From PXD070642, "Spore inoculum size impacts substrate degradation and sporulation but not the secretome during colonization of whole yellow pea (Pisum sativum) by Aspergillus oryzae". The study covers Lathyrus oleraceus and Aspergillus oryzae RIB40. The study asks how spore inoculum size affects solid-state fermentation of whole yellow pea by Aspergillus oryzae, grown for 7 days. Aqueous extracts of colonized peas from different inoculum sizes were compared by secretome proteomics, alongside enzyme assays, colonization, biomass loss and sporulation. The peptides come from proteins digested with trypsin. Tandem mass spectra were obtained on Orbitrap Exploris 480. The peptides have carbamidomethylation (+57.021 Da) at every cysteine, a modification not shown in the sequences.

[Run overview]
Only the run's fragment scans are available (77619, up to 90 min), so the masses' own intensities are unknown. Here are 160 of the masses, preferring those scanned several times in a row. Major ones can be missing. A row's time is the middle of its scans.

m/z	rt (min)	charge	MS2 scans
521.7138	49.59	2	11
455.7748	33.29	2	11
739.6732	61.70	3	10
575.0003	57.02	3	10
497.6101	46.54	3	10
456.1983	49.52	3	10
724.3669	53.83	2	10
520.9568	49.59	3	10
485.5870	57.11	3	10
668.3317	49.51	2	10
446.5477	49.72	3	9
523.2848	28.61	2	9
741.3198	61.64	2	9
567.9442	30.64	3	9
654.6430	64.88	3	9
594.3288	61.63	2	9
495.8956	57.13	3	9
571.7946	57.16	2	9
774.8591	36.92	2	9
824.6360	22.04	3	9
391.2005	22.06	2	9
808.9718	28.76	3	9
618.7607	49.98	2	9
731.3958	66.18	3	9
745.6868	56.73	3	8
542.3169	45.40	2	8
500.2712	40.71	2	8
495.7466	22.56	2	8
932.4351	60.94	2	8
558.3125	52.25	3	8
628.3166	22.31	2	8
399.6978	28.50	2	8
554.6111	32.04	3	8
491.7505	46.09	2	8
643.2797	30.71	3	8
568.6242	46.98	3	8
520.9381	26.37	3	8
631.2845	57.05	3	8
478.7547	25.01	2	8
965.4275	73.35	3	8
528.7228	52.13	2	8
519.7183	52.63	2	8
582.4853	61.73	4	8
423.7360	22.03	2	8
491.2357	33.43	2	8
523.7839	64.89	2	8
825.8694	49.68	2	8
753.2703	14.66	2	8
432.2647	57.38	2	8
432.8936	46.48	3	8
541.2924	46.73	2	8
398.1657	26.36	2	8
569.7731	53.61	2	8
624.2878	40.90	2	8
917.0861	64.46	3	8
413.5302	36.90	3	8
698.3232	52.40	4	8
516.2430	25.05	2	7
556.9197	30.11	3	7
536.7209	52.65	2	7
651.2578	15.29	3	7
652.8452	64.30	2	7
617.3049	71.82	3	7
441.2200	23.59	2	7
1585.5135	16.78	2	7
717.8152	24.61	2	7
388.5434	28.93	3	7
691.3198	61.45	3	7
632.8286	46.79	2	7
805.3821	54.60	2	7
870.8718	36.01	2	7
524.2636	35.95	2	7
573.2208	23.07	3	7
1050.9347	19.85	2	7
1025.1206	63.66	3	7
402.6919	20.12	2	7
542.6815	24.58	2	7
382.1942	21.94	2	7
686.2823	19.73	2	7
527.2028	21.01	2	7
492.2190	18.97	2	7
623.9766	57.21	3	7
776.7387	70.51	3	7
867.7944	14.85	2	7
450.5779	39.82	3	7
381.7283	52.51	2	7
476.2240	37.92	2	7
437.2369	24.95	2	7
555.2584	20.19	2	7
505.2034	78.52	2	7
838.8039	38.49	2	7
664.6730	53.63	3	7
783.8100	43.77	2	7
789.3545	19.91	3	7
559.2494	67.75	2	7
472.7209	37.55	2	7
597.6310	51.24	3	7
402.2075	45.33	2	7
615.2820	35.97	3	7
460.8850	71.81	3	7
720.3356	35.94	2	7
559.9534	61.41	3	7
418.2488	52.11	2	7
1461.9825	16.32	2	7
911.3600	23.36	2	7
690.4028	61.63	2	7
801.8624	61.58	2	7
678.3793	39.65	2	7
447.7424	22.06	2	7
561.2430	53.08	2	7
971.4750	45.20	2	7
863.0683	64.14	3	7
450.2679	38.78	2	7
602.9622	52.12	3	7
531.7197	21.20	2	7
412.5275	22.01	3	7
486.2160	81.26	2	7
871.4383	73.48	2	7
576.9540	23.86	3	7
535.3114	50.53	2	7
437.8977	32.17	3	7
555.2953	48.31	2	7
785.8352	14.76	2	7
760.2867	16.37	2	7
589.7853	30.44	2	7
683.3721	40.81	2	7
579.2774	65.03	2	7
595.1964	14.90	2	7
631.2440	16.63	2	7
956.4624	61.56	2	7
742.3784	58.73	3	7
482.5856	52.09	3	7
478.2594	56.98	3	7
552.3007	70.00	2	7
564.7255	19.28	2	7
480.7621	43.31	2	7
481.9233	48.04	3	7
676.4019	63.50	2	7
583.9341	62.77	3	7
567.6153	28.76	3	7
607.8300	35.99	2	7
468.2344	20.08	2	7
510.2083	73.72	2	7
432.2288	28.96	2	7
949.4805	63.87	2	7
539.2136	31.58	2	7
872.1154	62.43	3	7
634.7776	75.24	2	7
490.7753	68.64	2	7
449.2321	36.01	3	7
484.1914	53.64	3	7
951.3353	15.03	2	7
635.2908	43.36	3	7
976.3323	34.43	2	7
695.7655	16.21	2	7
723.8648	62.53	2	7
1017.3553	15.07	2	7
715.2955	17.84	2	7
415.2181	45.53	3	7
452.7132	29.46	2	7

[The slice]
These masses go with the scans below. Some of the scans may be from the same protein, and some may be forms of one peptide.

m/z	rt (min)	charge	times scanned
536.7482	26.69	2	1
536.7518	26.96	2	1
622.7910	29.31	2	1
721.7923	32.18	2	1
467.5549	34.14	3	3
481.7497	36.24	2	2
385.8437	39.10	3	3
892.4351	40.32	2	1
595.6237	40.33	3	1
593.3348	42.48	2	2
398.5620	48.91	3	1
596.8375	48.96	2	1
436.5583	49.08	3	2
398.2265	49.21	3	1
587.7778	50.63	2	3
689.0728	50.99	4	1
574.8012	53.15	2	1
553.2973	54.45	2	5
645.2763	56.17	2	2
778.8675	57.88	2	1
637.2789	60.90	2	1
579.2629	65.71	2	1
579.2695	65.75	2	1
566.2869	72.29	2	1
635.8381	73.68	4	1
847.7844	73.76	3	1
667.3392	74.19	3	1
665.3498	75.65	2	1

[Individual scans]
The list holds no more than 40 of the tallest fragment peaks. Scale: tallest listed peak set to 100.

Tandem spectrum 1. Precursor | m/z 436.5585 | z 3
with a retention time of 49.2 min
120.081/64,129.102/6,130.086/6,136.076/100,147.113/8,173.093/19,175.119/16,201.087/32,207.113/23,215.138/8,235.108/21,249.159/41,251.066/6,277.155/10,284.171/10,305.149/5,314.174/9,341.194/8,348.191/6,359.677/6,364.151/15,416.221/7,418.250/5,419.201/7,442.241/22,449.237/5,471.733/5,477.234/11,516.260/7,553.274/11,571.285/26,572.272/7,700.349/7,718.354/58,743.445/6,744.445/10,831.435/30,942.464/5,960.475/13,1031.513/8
Plausible peptides: {"LYAEIFETGHK": 0.99}
Protein: Alpha-mannosidase (AO090005001458, Q2UPY6)
Fragment ions: 120.081 is immonium F, 129.102 is y1-H2O+, 130.086 is y1-NH3+, 136.076 is immonium Y, 147.113 is y1+, 173.093 is internal AE-CO, 201.087 is internal AE, 207.113 is internal YA-CO, 235.108 is internal YA, 249.159 is a2+, 277.155 is b2+, 284.171 is y2+, 341.194 is y3+, 348.191 is b3+, 359.677 is y6++, 364.151 is internal YAE, 416.221 is y7++, 442.241 is y4+, 449.237 is a4+, 471.733 is y8-H2O++, 477.234 is b4+, 516.260 is y9++, 553.274 is y5-H2O+, 571.285 is y5+, 572.272 is b10-H2O++, 700.349 is y6-H2O+, 718.354 is y6+, 831.435 is y7+, 942.464 is y8-H2O+, 960.475 is y8+, 1031.513 is y9+

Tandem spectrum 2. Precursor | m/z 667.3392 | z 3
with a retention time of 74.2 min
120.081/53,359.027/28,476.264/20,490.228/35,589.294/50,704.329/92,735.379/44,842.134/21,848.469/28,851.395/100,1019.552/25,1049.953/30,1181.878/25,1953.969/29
Plausible peptides: {"VDIHNGVITSLFDVEADR": 0.90}
Protein: Alpha-mannosidase (AO090005001458, Q2UPY6)
Fragment ions: 120.081 is immonium F, 490.228 is y4+, 589.294 is y5+, 704.329 is y6+, 735.379 is b7+, 848.469 is b8+, 851.395 is y7+

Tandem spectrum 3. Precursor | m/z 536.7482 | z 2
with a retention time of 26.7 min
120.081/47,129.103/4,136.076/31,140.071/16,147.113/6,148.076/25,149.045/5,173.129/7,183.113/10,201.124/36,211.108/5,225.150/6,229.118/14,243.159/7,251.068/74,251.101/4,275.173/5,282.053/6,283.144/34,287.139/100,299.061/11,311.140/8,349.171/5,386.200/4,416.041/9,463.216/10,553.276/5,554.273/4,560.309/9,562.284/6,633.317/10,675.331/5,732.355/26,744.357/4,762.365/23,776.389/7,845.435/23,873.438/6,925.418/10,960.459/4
Plausible peptides: {"FYEAVNSDK": 0.99}
Protein: Alpha-mannosidase (AO090005001458, Q2UPY6)
Fragment ions: 120.081 is immonium F, 129.103 is y1-H2O+, 136.076 is immonium Y, 147.113 is y1+, 283.144 is a2+, 311.140 is b2+, 349.171 is y3+, 463.216 is y4+, 562.284 is y5+, 633.317 is y6+, 744.357 is y7-H2O+, 762.365 is y7+, 925.418 is y8+

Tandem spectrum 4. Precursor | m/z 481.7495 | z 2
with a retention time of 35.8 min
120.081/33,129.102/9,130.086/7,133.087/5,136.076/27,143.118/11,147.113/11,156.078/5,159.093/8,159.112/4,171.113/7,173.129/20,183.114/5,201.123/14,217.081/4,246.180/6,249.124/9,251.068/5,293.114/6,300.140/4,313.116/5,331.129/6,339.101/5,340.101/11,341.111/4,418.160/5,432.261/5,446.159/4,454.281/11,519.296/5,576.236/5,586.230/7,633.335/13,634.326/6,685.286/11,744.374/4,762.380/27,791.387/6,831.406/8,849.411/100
Plausible peptides: {"ISENSWVK": 0.99}
Protein: Alpha-mannosidase (AO090005001458, Q2UPY6)
Fragment ions: 129.102 is y1-H2O+, 130.086 is y1-NH3+, 147.113 is y1+, 159.093 is immonium W, 173.129 is a2+, 183.114 is b2-H2O+, 201.123 is b2+, 217.081 is internal SE, 246.180 is y2+, 418.160 is internal SENS, 432.261 is y3+, 519.296 is y4+, 633.335 is y5+, 744.374 is y6-H2O+, 762.380 is y6+, 831.406 is y7-H2O+, 849.411 is y7+

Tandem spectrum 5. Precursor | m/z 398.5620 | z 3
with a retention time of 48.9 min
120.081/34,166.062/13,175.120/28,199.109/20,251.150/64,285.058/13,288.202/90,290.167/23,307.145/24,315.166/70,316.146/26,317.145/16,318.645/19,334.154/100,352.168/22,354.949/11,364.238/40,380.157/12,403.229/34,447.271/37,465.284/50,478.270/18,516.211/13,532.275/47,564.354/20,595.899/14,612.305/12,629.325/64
Plausible peptides: {"IHLTVPEDLR picked at isotope +1": 0.99}
Protein: Alpha-mannosidase (AO090005001458, Q2UPY6)
Fragment ions: 175.120 is y1+, 251.150 is b2+, 288.202 is y2+, 315.166 is y5++, 364.238 is b3+, 403.229 is y3+, 447.271 is b4-H2O+, 465.284 is b4+, 532.275 is y4+, 564.354 is b5+, 612.305 is y5-NH3+, 629.325 is y5+

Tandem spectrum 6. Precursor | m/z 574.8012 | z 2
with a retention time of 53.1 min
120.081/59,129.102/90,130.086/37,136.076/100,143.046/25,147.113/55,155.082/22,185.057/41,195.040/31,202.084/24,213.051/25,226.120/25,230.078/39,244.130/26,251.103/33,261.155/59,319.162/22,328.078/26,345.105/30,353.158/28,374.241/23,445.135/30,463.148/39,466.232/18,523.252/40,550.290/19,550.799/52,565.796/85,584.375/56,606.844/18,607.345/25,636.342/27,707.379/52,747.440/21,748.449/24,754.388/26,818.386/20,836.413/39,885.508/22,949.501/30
Plausible peptides: {"QALEALGFGDK": 0.99}
Protein: Alpha-mannosidase (AO090005001458, Q2UPY6)
Fragment ions: 120.081 is immonium F, 129.102 is y1-H2O+, 130.086 is y1-NH3+, 147.113 is y1+, 244.130 is y2-H2O+, 319.162 is y3+, 466.232 is y4+, 523.252 is y5+, 565.796 is prec-H2O++, 636.342 is y6+, 707.379 is y7+, 836.413 is y8+, 949.501 is y9+
Likely co-fragmented peptide: DNDYLSQHYPILNK/3 at m/z 573.95, with 230.078 is b2+, 261.155 is y2+, 345.105 is b3+, 374.241 is y3+, 584.375 is y5+, 747.440 is y6+

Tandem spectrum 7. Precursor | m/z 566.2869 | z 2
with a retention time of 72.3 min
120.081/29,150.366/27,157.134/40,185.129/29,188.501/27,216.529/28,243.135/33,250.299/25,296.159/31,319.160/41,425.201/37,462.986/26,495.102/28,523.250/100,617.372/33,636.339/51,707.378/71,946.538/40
Compared with scan 6, the neutral mass is about 17.03 Da lighter. The peaks in common include that scan's y3+, y5+, y6+ and y7+.
Plausible peptides: {"(pyro)-QALEALGFGDK": 0.99}
Protein: Alpha-mannosidase (AO090005001458, Q2UPY6)
Fragment ions: 120.081 is immonium F, 157.134 is internal AL-CO, 185.129 is internal AL, 243.135 is internal LE, 296.159 is b3+, 319.160 is y3+, 425.201 is b4+, 523.250 is y5+, 636.339 is y6+, 707.378 is y7+

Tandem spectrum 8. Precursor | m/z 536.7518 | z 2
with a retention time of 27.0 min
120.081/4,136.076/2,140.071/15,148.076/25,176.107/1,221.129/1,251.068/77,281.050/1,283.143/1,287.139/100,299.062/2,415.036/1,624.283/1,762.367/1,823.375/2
Plausible peptides: {"FYEAVNSDK": 0.60}
Protein: Alpha-mannosidase (AO090005001458, Q2UPY6), if the peptide is right
Fragment ions: 120.081 is immonium F, 136.076 is immonium Y, 283.143 is a2+, 762.367 is y7+

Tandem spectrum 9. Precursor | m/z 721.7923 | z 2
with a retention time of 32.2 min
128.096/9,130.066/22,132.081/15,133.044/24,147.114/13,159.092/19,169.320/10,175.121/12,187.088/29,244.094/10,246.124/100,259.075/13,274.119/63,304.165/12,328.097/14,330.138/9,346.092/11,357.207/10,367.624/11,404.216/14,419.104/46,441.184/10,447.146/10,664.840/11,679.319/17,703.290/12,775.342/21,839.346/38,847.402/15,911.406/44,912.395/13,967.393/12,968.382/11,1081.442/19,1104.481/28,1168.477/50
Plausible peptides: {"SWSNQCDLM(ox)ER picked at isotope +1": 0.99}
Protein: Alpha-mannosidase (AO090005001458, Q2UPY6)
Fragment ions: 133.044 is immonium C(cam), 159.092 is immonium W, 175.121 is y1+, 246.124 is a2+, 274.119 is b2+, 304.165 is y2+, 679.319 is y5+, 775.342 is y6-CH4SO+, 839.346 is y6+, 967.393 is y7+, 1081.442 is y8+, 1104.481 is y9-CH4SO+, 1168.477 is y9+

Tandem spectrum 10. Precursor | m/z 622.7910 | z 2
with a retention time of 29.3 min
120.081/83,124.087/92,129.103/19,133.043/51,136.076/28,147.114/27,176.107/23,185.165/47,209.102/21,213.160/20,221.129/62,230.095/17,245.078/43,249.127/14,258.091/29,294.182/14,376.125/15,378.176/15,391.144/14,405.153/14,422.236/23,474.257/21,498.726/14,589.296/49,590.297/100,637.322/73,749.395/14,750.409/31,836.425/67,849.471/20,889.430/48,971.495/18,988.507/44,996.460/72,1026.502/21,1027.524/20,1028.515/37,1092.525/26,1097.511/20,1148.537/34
Plausible peptides: {"FTCSQAQQFK": 0.99}
Protein: Alpha-mannosidase (AO090005001458, Q2UPY6)
Fragment ions: 120.081 is immonium F, 129.103 is y1-H2O+, 133.043 is immonium C(cam), 147.114 is y1+, 221.129 is a2+, 249.127 is b2+, 294.182 is y2+, 391.144 is b3-H2O+, 422.236 is y3+, 498.726 is y8++, 749.395 is y6+, 836.425 is y7+, 996.460 is y8+, 1097.511 is y9+

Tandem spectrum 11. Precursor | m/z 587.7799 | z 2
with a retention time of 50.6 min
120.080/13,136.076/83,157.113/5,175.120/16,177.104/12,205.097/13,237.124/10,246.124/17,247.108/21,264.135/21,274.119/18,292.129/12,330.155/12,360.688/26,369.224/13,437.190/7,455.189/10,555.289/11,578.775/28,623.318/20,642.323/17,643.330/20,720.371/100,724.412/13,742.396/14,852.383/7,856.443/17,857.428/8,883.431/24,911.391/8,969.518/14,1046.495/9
Plausible peptides: {"QYYPSVFDR": 0.99}
Protein: Alpha-mannosidase (AO090005001458, Q2UPY6)
Fragment ions: 120.080 is immonium F, 136.076 is immonium Y, 175.120 is y1+, 264.135 is a2+, 274.119 is b2-H2O+, 292.129 is b2+, 360.688 is y6++, 437.190 is b3-H2O+, 455.189 is b3+, 578.775 is prec-H2O++, 623.318 is y5+, 720.371 is y6+, 883.431 is y7+, 1046.495 is y8+

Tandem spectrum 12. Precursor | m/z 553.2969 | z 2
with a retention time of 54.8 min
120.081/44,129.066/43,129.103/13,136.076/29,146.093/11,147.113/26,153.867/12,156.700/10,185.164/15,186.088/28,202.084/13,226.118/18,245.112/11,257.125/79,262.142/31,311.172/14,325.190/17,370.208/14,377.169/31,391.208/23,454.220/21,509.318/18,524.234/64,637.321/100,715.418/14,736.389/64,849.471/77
Plausible peptides: {"AGQLVIFDDK": 0.99}
Protein: Alpha-mannosidase (AO090005001458, Q2UPY6)
Fragment ions: 120.081 is immonium F, 129.066 is b2+, 129.103 is y1-H2O+, 147.113 is y1+, 186.088 is internal GQ, 245.112 is y2-NH3+, 257.125 is b3+, 262.142 is y2+, 370.208 is b4+, 377.169 is y3+, 524.234 is y4+, 637.321 is y5+, 736.389 is y6+, 849.471 is y7+

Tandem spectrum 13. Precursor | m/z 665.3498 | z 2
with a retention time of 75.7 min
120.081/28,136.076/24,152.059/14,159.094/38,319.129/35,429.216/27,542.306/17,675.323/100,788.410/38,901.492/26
Plausible peptides: {"IEWIIPNAW(diox)R": 0.35}
Protein: Alpha-mannosidase (AO090005001458, Q2UPY6), if the peptide is right
Fragment ions: 159.094 is immonium W, 429.216 is b3+, 542.306 is b4+, 675.323 is y5+, 788.410 is y6+, 901.492 is y7+

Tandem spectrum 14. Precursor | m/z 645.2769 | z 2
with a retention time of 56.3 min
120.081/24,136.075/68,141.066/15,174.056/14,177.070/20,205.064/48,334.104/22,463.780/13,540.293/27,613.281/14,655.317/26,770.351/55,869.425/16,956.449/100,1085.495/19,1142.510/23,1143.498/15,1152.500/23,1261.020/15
Plausible peptides: {"M(ox)GESVDDFFAR": 0.99}
Protein: Alpha-mannosidase (AO090005001458, Q2UPY6)
Fragment ions: 120.081 is immonium F, 141.066 is b2-CH4SO+, 177.070 is a2+, 205.064 is b2+, 334.104 is b3+, 540.293 is y4+, 613.281 is prec-CH4SO++, 655.317 is y5+, 770.351 is y6+, 869.425 is y7+, 956.449 is y8+, 1085.495 is y9+, 1142.510 is y10+

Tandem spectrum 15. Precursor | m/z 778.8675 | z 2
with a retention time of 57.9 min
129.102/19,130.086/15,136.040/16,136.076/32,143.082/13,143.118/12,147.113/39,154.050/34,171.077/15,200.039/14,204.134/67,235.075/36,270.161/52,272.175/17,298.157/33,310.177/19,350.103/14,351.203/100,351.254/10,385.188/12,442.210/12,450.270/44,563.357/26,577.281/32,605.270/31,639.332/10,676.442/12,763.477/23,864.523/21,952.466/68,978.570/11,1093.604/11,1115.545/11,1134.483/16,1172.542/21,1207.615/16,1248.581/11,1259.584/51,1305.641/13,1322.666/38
Plausible peptides: {"SM(ox)DNDNTSLLVFGK": 0.99}
Protein: Alpha-mannosidase (AO090005001458, Q2UPY6)
Fragment ions: 129.102 is y1-H2O+, 130.086 is y1-NH3+, 147.113 is y1+, 171.077 is b2-CH4SO+, 204.134 is y2+, 235.075 is b2+, 350.103 is b3+, 351.203 is y3+, 450.270 is y4+, 563.357 is y5+, 676.442 is y6+, 763.477 is y7+, 864.523 is y8+, 978.570 is y9+, 1093.604 is y10+, 1207.615 is y11+, 1305.641 is y12-NH3+, 1322.666 is y12+

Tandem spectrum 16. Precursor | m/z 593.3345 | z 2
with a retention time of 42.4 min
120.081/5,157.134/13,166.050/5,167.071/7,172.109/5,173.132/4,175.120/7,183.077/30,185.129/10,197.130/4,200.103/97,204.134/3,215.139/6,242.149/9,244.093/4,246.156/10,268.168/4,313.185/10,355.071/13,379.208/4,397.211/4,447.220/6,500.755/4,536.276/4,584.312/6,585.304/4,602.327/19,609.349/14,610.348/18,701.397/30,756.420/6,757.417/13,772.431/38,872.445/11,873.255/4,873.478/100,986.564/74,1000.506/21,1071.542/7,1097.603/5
Plausible peptides: {"AQITAVNLEAR": 0.99}
Protein: Alpha-mannosidase (AO090005001458, Q2UPY6)
Fragment ions: 172.109 is a2+, 175.120 is y1+, 183.077 is b2-NH3+, 197.130 is internal IT-H2O, 200.103 is b2+, 215.139 is internal IT, 242.149 is internal QI, 246.156 is y2+, 313.185 is b3+, 397.211 is b4-NH3+, 584.312 is y5-H2O+, 585.304 is y5-NH3+, 602.327 is y5+, 701.397 is y6+, 772.431 is y7+, 873.478 is y8+, 986.564 is y9+, 1097.603 is y10-NH3+

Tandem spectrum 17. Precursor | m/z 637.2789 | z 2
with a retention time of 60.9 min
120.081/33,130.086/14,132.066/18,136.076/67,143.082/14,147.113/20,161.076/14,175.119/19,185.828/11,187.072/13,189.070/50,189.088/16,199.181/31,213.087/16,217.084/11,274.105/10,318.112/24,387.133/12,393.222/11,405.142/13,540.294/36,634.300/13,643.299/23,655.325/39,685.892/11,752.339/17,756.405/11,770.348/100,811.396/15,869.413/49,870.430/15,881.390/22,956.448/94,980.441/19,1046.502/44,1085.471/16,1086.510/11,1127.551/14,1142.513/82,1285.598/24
Relative to scan 14, the neutral mass is about 16.00 Da lighter. Shared peaks include scan 14's y4+, y5+, y6+, y7+, y8+ and y10+. Shifted by that mass: that scan's b2+ to 189.070, b3+ to 318.112.
Plausible peptides: {"MGESVDDFFAR": 0.99}
Protein: Alpha-mannosidase (AO090005001458, Q2UPY6)
Fragment ions: 120.081 is immonium F, 161.076 is a2+, 175.119 is y1+, 187.072 is internal GE, 189.070 is b2+, 189.088 is internal ES-CO, 217.084 is internal ES, 274.105 is internal GES, 318.112 is b3+, 387.133 is b4-H2O+, 393.222 is y3+, 405.142 is b4+, 540.294 is y4+, 655.325 is y5+, 752.339 is y6-H2O+, 770.348 is y6+, 869.413 is y7+, 956.448 is y8+, 1142.513 is y10+

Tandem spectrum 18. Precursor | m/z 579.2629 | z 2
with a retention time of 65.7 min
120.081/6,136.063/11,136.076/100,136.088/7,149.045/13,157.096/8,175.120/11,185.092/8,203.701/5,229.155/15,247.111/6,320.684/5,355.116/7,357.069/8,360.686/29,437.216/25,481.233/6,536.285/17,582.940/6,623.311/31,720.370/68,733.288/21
Compared with scan 11, this peptide measures about 17.03 Da lighter. Shared peaks include that scan's y1+, y5+, y6+ and y6++.
Plausible peptides: {"(pyro)-QYYPSVFDR": 0.98}
Protein: Alpha-mannosidase (AO090005001458, Q2UPY6)
Fragment ions: 120.081 is immonium F, 136.076 is immonium Y, 157.096 is internal PS-CO, 175.120 is y1+, 185.092 is internal PS, 247.111 is a2+, 360.686 is y6++, 437.216 is y3+, 536.285 is y4+, 623.311 is y5+, 720.370 is y6+

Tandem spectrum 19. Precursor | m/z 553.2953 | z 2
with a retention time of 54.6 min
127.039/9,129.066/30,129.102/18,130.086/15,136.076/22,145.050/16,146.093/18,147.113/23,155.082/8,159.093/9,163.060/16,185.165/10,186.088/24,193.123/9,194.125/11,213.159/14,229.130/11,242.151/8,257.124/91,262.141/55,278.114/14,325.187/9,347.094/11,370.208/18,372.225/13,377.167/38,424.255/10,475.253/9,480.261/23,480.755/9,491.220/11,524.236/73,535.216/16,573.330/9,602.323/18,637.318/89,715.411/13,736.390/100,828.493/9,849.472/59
The same precursor as scan 12 and at about the same time. Recurring here: that scan's b4+, y1+, y2+, y3+, y4+, y5+, y6+ and y7+.
Plausible peptides: {"AGQLVIFDDK": 0.99}
Protein: Alpha-mannosidase (AO090005001458, Q2UPY6)
Fragment ions: 129.066 is b2+, 129.102 is y1-H2O+, 130.086 is y1-NH3+, 147.113 is y1+, 185.165 is internal LV-CO, 186.088 is internal GQ, 213.159 is internal LV, 229.130 is a3+, 242.151 is internal QL, 257.124 is b3+, 262.141 is y2+, 370.208 is b4+, 377.167 is y3+, 475.253 is internal VIFD, 480.261 is y8-H2O++, 480.755 is y8-NH3++, 524.236 is y4+, 637.318 is y5+, 736.390 is y6+, 849.472 is y7+

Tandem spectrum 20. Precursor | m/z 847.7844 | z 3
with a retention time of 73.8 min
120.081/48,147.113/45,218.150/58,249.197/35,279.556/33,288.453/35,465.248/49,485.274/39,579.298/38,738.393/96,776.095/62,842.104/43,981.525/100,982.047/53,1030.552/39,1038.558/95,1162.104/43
Plausible peptides: {"VDIHNGVITSLFDVEADREVIAK picked at isotope +1": 0.60}
Protein: Alpha-mannosidase (AO090005001458, Q2UPY6), if the peptide is right
Fragment ions: 120.081 is immonium F, 147.113 is y1+, 218.150 is y2+, 465.248 is b4+, 579.298 is b5+, 738.393 is y20+++, 981.525 is y18++, 1030.552 is y9+, 1038.558 is y19++, 1162.104 is b21++

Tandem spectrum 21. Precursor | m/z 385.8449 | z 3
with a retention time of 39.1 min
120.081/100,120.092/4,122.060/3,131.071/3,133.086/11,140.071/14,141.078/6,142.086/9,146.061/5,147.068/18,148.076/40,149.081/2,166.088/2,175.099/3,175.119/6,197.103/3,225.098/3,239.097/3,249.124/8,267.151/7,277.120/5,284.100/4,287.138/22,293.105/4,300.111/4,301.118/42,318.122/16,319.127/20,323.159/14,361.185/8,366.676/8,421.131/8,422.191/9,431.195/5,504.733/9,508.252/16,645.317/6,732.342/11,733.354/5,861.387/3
Plausible peptides: {"FFESHFGER": 0.99}
Protein: Alpha-mannosidase (AO090005001458, Q2UPY6)
Fragment ions: 120.081 is immonium F, 175.119 is y1+, 197.103 is internal SH-CO, 225.098 is internal SH, 249.124 is internal FE-CO, 267.151 is a2+, 277.120 is internal FE, 287.138 is y2-NH3+, 323.159 is y5++, 361.185 is y3+, 366.676 is y6++, 422.191 is y7-H2O++, 431.195 is y7++, 504.733 is y8++, 508.252 is y4+, 645.317 is y5+, 732.342 is y6+, 861.387 is y7+

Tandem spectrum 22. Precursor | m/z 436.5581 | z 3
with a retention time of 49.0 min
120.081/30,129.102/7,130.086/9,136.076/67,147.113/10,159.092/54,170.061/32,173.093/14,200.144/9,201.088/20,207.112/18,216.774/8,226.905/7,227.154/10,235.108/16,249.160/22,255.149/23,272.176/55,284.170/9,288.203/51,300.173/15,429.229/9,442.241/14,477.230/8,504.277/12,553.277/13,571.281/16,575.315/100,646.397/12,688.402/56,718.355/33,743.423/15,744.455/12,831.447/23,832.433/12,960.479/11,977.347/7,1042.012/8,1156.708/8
Same precursor as scan 1 and at about the same time. The peaks in common include scan 1's b4+, y1+, y2+, y4+, y5+, y6+, y7+ and y8+.
Plausible peptides: {"LYAEIFETGHK": 0.99}
Protein: Alpha-mannosidase (AO090005001458, Q2UPY6)
Fragment ions: 120.081 is immonium F, 129.102 is y1-H2O+, 130.086 is y1-NH3+, 136.076 is immonium Y, 147.113 is y1+, 249.160 is a2+, 284.170 is y2+, 442.241 is y4+, 477.230 is b4+, 553.277 is y5-H2O+, 571.281 is y5+, 718.355 is y6+, 831.447 is y7+, 960.479 is y8+

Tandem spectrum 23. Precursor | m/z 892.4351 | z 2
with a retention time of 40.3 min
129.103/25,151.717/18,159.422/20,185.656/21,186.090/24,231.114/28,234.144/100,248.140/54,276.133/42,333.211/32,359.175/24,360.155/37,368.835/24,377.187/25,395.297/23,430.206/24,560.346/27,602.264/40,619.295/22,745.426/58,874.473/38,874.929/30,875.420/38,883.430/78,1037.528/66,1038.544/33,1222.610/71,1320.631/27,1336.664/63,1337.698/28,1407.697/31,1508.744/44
Plausible peptides: {"QFTANGQYEGQNLVSK": 0.99}
Protein: Alpha-mannosidase (AO090005001458, Q2UPY6)
Fragment ions: 129.103 is y1-H2O+, 186.090 is internal AN, 234.144 is y2+, 248.140 is a2+, 276.133 is b2+, 333.211 is y3+, 359.175 is b3-H2O+, 360.155 is b3-NH3+, 377.187 is b3+, 430.206 is b4-H2O+, 560.346 is y5+, 602.264 is b6-NH3+, 619.295 is b6+, 745.426 is y7+, 874.473 is y8+, 883.430 is prec-H2O++, 1037.528 is y9+, 1222.610 is y11+, 1336.664 is y12+, 1407.697 is y13+, 1508.744 is y14+

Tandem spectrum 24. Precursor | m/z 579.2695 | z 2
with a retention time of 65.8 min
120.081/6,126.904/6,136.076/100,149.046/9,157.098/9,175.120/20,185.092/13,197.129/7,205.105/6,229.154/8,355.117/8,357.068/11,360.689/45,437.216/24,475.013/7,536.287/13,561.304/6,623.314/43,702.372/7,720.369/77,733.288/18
Same precursor as scan 18 and at about the same time. The peaks in common include scan 18's y1+, y3+, y4+, y5+, y6+ and y6++.
Plausible peptides: {"(pyro)-QYYPSVFDR": 0.98}
Protein: Alpha-mannosidase (AO090005001458, Q2UPY6)
Fragment ions: 120.081 is immonium F, 136.076 is immonium Y, 157.098 is internal PS-CO, 175.120 is y1+, 185.092 is internal PS, 360.689 is y6++, 437.216 is y3+, 536.287 is y4+, 623.314 is y5+, 720.369 is y6+

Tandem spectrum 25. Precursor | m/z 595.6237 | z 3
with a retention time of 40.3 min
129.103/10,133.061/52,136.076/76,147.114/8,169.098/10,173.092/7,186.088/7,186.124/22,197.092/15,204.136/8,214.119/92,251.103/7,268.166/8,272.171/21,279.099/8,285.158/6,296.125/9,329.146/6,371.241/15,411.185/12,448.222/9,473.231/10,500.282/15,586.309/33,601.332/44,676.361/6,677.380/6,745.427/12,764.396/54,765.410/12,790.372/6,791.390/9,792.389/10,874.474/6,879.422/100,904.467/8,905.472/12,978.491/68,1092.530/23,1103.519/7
Plausible peptides: {"QFTANGQYEGQNLVSK picked at isotope +1": 0.45, "QFTAN(deam)GQYEGQNLVSK": 0.10}
The extra dalton could be deamidation or an isotope peak.
Protein: Alpha-mannosidase (AO090005001458, Q2UPY6), if the peptide is right
Fragment ions (best match): 129.103 is y1-H2O+, 136.076 is immonium Y, 147.114 is y1+, 448.222 is b4+, 745.427 is y7+, 874.474 is y8+

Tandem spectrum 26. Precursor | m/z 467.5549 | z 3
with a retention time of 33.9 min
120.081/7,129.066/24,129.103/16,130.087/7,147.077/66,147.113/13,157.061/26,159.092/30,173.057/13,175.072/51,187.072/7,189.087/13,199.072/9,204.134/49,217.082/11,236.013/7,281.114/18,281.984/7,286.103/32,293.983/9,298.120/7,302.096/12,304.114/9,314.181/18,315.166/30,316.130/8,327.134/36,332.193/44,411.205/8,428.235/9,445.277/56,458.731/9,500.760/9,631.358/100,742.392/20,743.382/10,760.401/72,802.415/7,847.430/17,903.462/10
Plausible peptides: {"GDGGGGPTFEHLEK": 0.90}
Protein: Alpha-mannosidase (AO090005001458, Q2UPY6)
Fragment ions: 120.081 is immonium F, 129.103 is y1-H2O+, 130.087 is y1-NH3+, 147.113 is y1+, 173.057 is b2+, 500.760 is y8++, 802.415 is y6+, 903.462 is y7+
Likely co-fragmented peptide: SSEWLQGK/2 at m/z 467.73, with 175.072 is b2+, 204.134 is y2+, 304.114 is b3+, 332.193 is y3+, 445.277 is y4+, 631.358 is y5+, 760.401 is y6+

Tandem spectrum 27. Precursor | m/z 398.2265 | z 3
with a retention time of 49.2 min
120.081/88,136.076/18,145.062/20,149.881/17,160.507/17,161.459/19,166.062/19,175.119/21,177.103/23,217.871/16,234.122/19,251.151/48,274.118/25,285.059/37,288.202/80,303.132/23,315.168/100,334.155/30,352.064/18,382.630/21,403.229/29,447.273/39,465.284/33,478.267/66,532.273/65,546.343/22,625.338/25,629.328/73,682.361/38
Plausible peptides: {"IHLTVPEDLR": 0.99}
Protein: Alpha-mannosidase (AO090005001458, Q2UPY6)
Fragment ions: 175.119 is y1+, 251.151 is b2+, 288.202 is y2+, 315.168 is y5++, 403.229 is y3+, 447.273 is b4-H2O+, 465.284 is b4+, 532.273 is y4+, 546.343 is b5-H2O+, 629.328 is y5+

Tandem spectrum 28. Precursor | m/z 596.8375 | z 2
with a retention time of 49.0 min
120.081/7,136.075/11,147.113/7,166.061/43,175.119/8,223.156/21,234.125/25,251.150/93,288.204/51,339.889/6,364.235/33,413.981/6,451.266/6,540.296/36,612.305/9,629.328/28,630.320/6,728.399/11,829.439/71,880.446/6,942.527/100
The same neutral mass as scan 27, in a different charge state and at about the same time. Shared peaks include that scan's b2+, y1+, y2+ and y5+.
Plausible peptides: {"IHLTVPEDLR": 0.99}
Protein: Alpha-mannosidase (AO090005001458, Q2UPY6)
Fragment ions: 175.119 is y1+, 223.156 is a2+, 251.150 is b2+, 288.204 is y2+, 364.235 is b3+, 451.266 is internal HLTV, 540.296 is y9++, 612.305 is y5-NH3+, 629.328 is y5+, 728.399 is y6+, 829.439 is y7+, 942.527 is y8+

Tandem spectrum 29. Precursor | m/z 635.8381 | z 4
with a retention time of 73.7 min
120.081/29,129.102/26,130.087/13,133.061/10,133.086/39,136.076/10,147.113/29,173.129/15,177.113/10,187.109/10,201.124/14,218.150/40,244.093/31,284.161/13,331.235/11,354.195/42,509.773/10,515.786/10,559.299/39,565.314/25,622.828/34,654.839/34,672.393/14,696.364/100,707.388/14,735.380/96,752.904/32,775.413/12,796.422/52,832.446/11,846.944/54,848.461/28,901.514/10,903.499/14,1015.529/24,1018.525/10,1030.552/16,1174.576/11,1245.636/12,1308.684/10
Relative to scan 2, the neutral mass is about 540.33 Da heavier. Recurring here: scan 2's b7+ and b8+. Shifted by that mass: that scan's y4+ to 1030.552 (y9+ here).
Plausible peptides: {"VDIHNGVITSLFDVEADREVIAK": 0.99}
Protein: Alpha-mannosidase (AO090005001458, Q2UPY6)
Fragment ions: 120.081 is immonium F, 129.102 is y1-H2O+, 130.087 is y1-NH3+, 147.113 is y1+, 187.109 is a2+, 201.124 is y2-NH3+, 218.150 is y2+, 331.235 is y3+, 509.773 is b10-H2O++, 515.786 is y9++, 565.314 is y10++, 622.828 is y11++, 696.364 is y12++, 707.388 is a7+, 735.380 is b7+, 752.904 is y13++, 796.422 is y14++, 846.944 is y15++, 848.461 is b8+, 901.514 is y8+, 903.499 is y16++, 1018.525 is b10-H2O+, 1030.552 is y9+

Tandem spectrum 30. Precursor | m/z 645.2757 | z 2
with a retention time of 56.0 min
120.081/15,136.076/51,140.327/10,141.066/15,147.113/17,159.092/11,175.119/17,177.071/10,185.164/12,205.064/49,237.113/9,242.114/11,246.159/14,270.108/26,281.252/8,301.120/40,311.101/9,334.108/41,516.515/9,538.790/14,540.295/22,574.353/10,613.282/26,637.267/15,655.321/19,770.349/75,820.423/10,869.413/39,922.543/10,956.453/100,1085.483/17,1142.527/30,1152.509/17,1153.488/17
Same precursor as scan 14 and at about the same time. The peaks in common include that scan's b3+, y4+, y5+, y6+, y7+, y8+, y9+ and y10+.
Plausible peptides: {"M(ox)GESVDDFFAR": 0.99}
Protein: Alpha-mannosidase (AO090005001458, Q2UPY6)
Fragment ions: 120.081 is immonium F, 141.066 is b2-CH4SO+, 175.119 is y1+, 177.071 is a2+, 205.064 is b2+, 246.159 is y2+, 270.108 is b3-CH4SO+, 334.108 is b3+, 540.295 is y4+, 613.282 is prec-CH4SO++, 655.321 is y5+, 770.349 is y6+, 869.413 is y7+, 956.453 is y8+, 1085.483 is y9+, 1142.527 is y10+

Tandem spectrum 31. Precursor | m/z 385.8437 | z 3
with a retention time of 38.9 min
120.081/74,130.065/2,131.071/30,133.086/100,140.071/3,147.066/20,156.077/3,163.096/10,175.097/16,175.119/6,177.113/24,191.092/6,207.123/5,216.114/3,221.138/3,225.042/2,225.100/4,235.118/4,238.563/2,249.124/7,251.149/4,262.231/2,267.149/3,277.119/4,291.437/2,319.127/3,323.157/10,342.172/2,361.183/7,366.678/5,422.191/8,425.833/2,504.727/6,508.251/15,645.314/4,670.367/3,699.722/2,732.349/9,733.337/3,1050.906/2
The same precursor as scan 21 and at about the same time. The peaks in common include scan 21's y1+, y3+, y4+, y5+, y5++, y6+, y6++ and y8++.
Plausible peptides: {"FFESHFGER": 0.99}
Protein: Alpha-mannosidase (AO090005001458, Q2UPY6)
Fragment ions: 120.081 is immonium F, 175.119 is y1+, 267.149 is a2+, 323.157 is y5++, 361.183 is y3+, 366.678 is y6++, 422.191 is y7-H2O++, 504.727 is y8++, 508.251 is y4+, 645.314 is y5+, 732.349 is y6+

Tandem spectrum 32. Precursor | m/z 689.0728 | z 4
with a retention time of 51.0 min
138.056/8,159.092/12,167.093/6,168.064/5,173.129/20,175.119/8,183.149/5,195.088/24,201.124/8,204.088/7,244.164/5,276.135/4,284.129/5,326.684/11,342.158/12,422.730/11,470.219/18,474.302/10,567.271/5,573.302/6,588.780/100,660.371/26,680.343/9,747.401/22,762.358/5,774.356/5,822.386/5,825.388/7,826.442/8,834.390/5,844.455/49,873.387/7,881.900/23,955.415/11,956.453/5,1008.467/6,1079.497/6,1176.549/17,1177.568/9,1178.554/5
Plausible peptides: {"GHFQPIGGSWVEHDTNM(ox)PSGESLVR": 0.99}
Protein: Alpha-mannosidase (AO090005001458, Q2UPY6)
Fragment ions: 159.092 is immonium W, 167.093 is a2+, 173.129 is internal SL-CO, 175.119 is y1+, 195.088 is b2+, 201.124 is internal SL, 276.135 is internal FQ, 342.158 is b3+, 422.730 is y8++, 470.219 is b4+, 474.302 is y4+, 567.271 is b5+, 660.371 is y6+, 680.343 is b6+, 747.401 is y7+, 774.356 is b14++, 826.442 is y8-H2O+, 844.455 is y8+, 873.387 is b16-NH3++, 881.900 is b16++, 955.415 is b17++

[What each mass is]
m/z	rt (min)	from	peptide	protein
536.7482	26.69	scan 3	FYEAVNSDK	Alpha-mannosidase (Q2UPY6)
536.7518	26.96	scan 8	FYEAVNSDK (uncertain)	Alpha-mannosidase (Q2UPY6), if the peptide is right
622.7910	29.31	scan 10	FTCSQAQQFK	Alpha-mannosidase (Q2UPY6)
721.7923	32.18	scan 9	SWSNQCDLM(ox)ER picked at isotope +1	Alpha-mannosidase (Q2UPY6)
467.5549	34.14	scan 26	GDGGGGPTFEHLEK	Alpha-mannosidase (Q2UPY6)
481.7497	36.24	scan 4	ISENSWVK	Alpha-mannosidase (Q2UPY6)
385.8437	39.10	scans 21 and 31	FFESHFGER	Alpha-mannosidase (Q2UPY6)
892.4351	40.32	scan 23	QFTANGQYEGQNLVSK	Alpha-mannosidase (Q2UPY6)
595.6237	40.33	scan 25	QFTANGQYEGQNLVSK picked at isotope +1 (only a guess)	Alpha-mannosidase (Q2UPY6), if the peptide is right
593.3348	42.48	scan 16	AQITAVNLEAR	Alpha-mannosidase (Q2UPY6)
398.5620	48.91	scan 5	IHLTVPEDLR picked at isotope +1	Alpha-mannosidase (Q2UPY6)
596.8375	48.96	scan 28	IHLTVPEDLR	Alpha-mannosidase (Q2UPY6)
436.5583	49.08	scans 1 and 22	LYAEIFETGHK	Alpha-mannosidase (Q2UPY6)
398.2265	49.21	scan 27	IHLTVPEDLR	Alpha-mannosidase (Q2UPY6)
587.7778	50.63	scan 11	QYYPSVFDR	Alpha-mannosidase (Q2UPY6)
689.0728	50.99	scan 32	GHFQPIGGSWVEHDTNM(ox)PSGESLVR	Alpha-mannosidase (Q2UPY6)
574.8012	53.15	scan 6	QALEALGFGDK	Alpha-mannosidase (Q2UPY6)
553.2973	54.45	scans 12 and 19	AGQLVIFDDK	Alpha-mannosidase (Q2UPY6)
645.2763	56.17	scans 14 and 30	M(ox)GESVDDFFAR	Alpha-mannosidase (Q2UPY6)
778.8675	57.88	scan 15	SM(ox)DNDNTSLLVFGK	Alpha-mannosidase (Q2UPY6)
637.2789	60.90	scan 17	MGESVDDFFAR	Alpha-mannosidase (Q2UPY6)
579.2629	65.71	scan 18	(pyro)-QYYPSVFDR	Alpha-mannosidase (Q2UPY6)
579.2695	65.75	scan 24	(pyro)-QYYPSVFDR	Alpha-mannosidase (Q2UPY6)
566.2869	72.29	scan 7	(pyro)-QALEALGFGDK	Alpha-mannosidase (Q2UPY6)
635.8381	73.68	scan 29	VDIHNGVITSLFDVEADREVIAK	Alpha-mannosidase (Q2UPY6)
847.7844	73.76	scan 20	VDIHNGVITSLFDVEADREVIAK picked at isotope +1 (uncertain)	Alpha-mannosidase (Q2UPY6), if the peptide is right
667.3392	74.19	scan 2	VDIHNGVITSLFDVEADR	Alpha-mannosidase (Q2UPY6)
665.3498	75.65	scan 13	IEWIIPNAW(diox)R (only a guess)	Alpha-mannosidase (Q2UPY6), if the peptide is right

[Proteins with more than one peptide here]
- Scans 1, 2, 3, 4, 5, 6, 7, 9, 10, 11, 12, 14, 15, 16, 17, 18, 19, 21, 22, 23, 24, 26, 27, 28, 29, 30, 31 and 32: 18 peptides of Alpha-mannosidase (AO090005001458, Q2UPY6). These scans cover residues 35-59, 105-114, 198-208, 310-320, 326-335, 339-347, 355-379, 387-395, 479-506, 525-535, 636-646, 650-660, 735-757, 761-770 and 813-820 of its 1087 residues. Scans 8, 13, 20 and 25 may belong here too.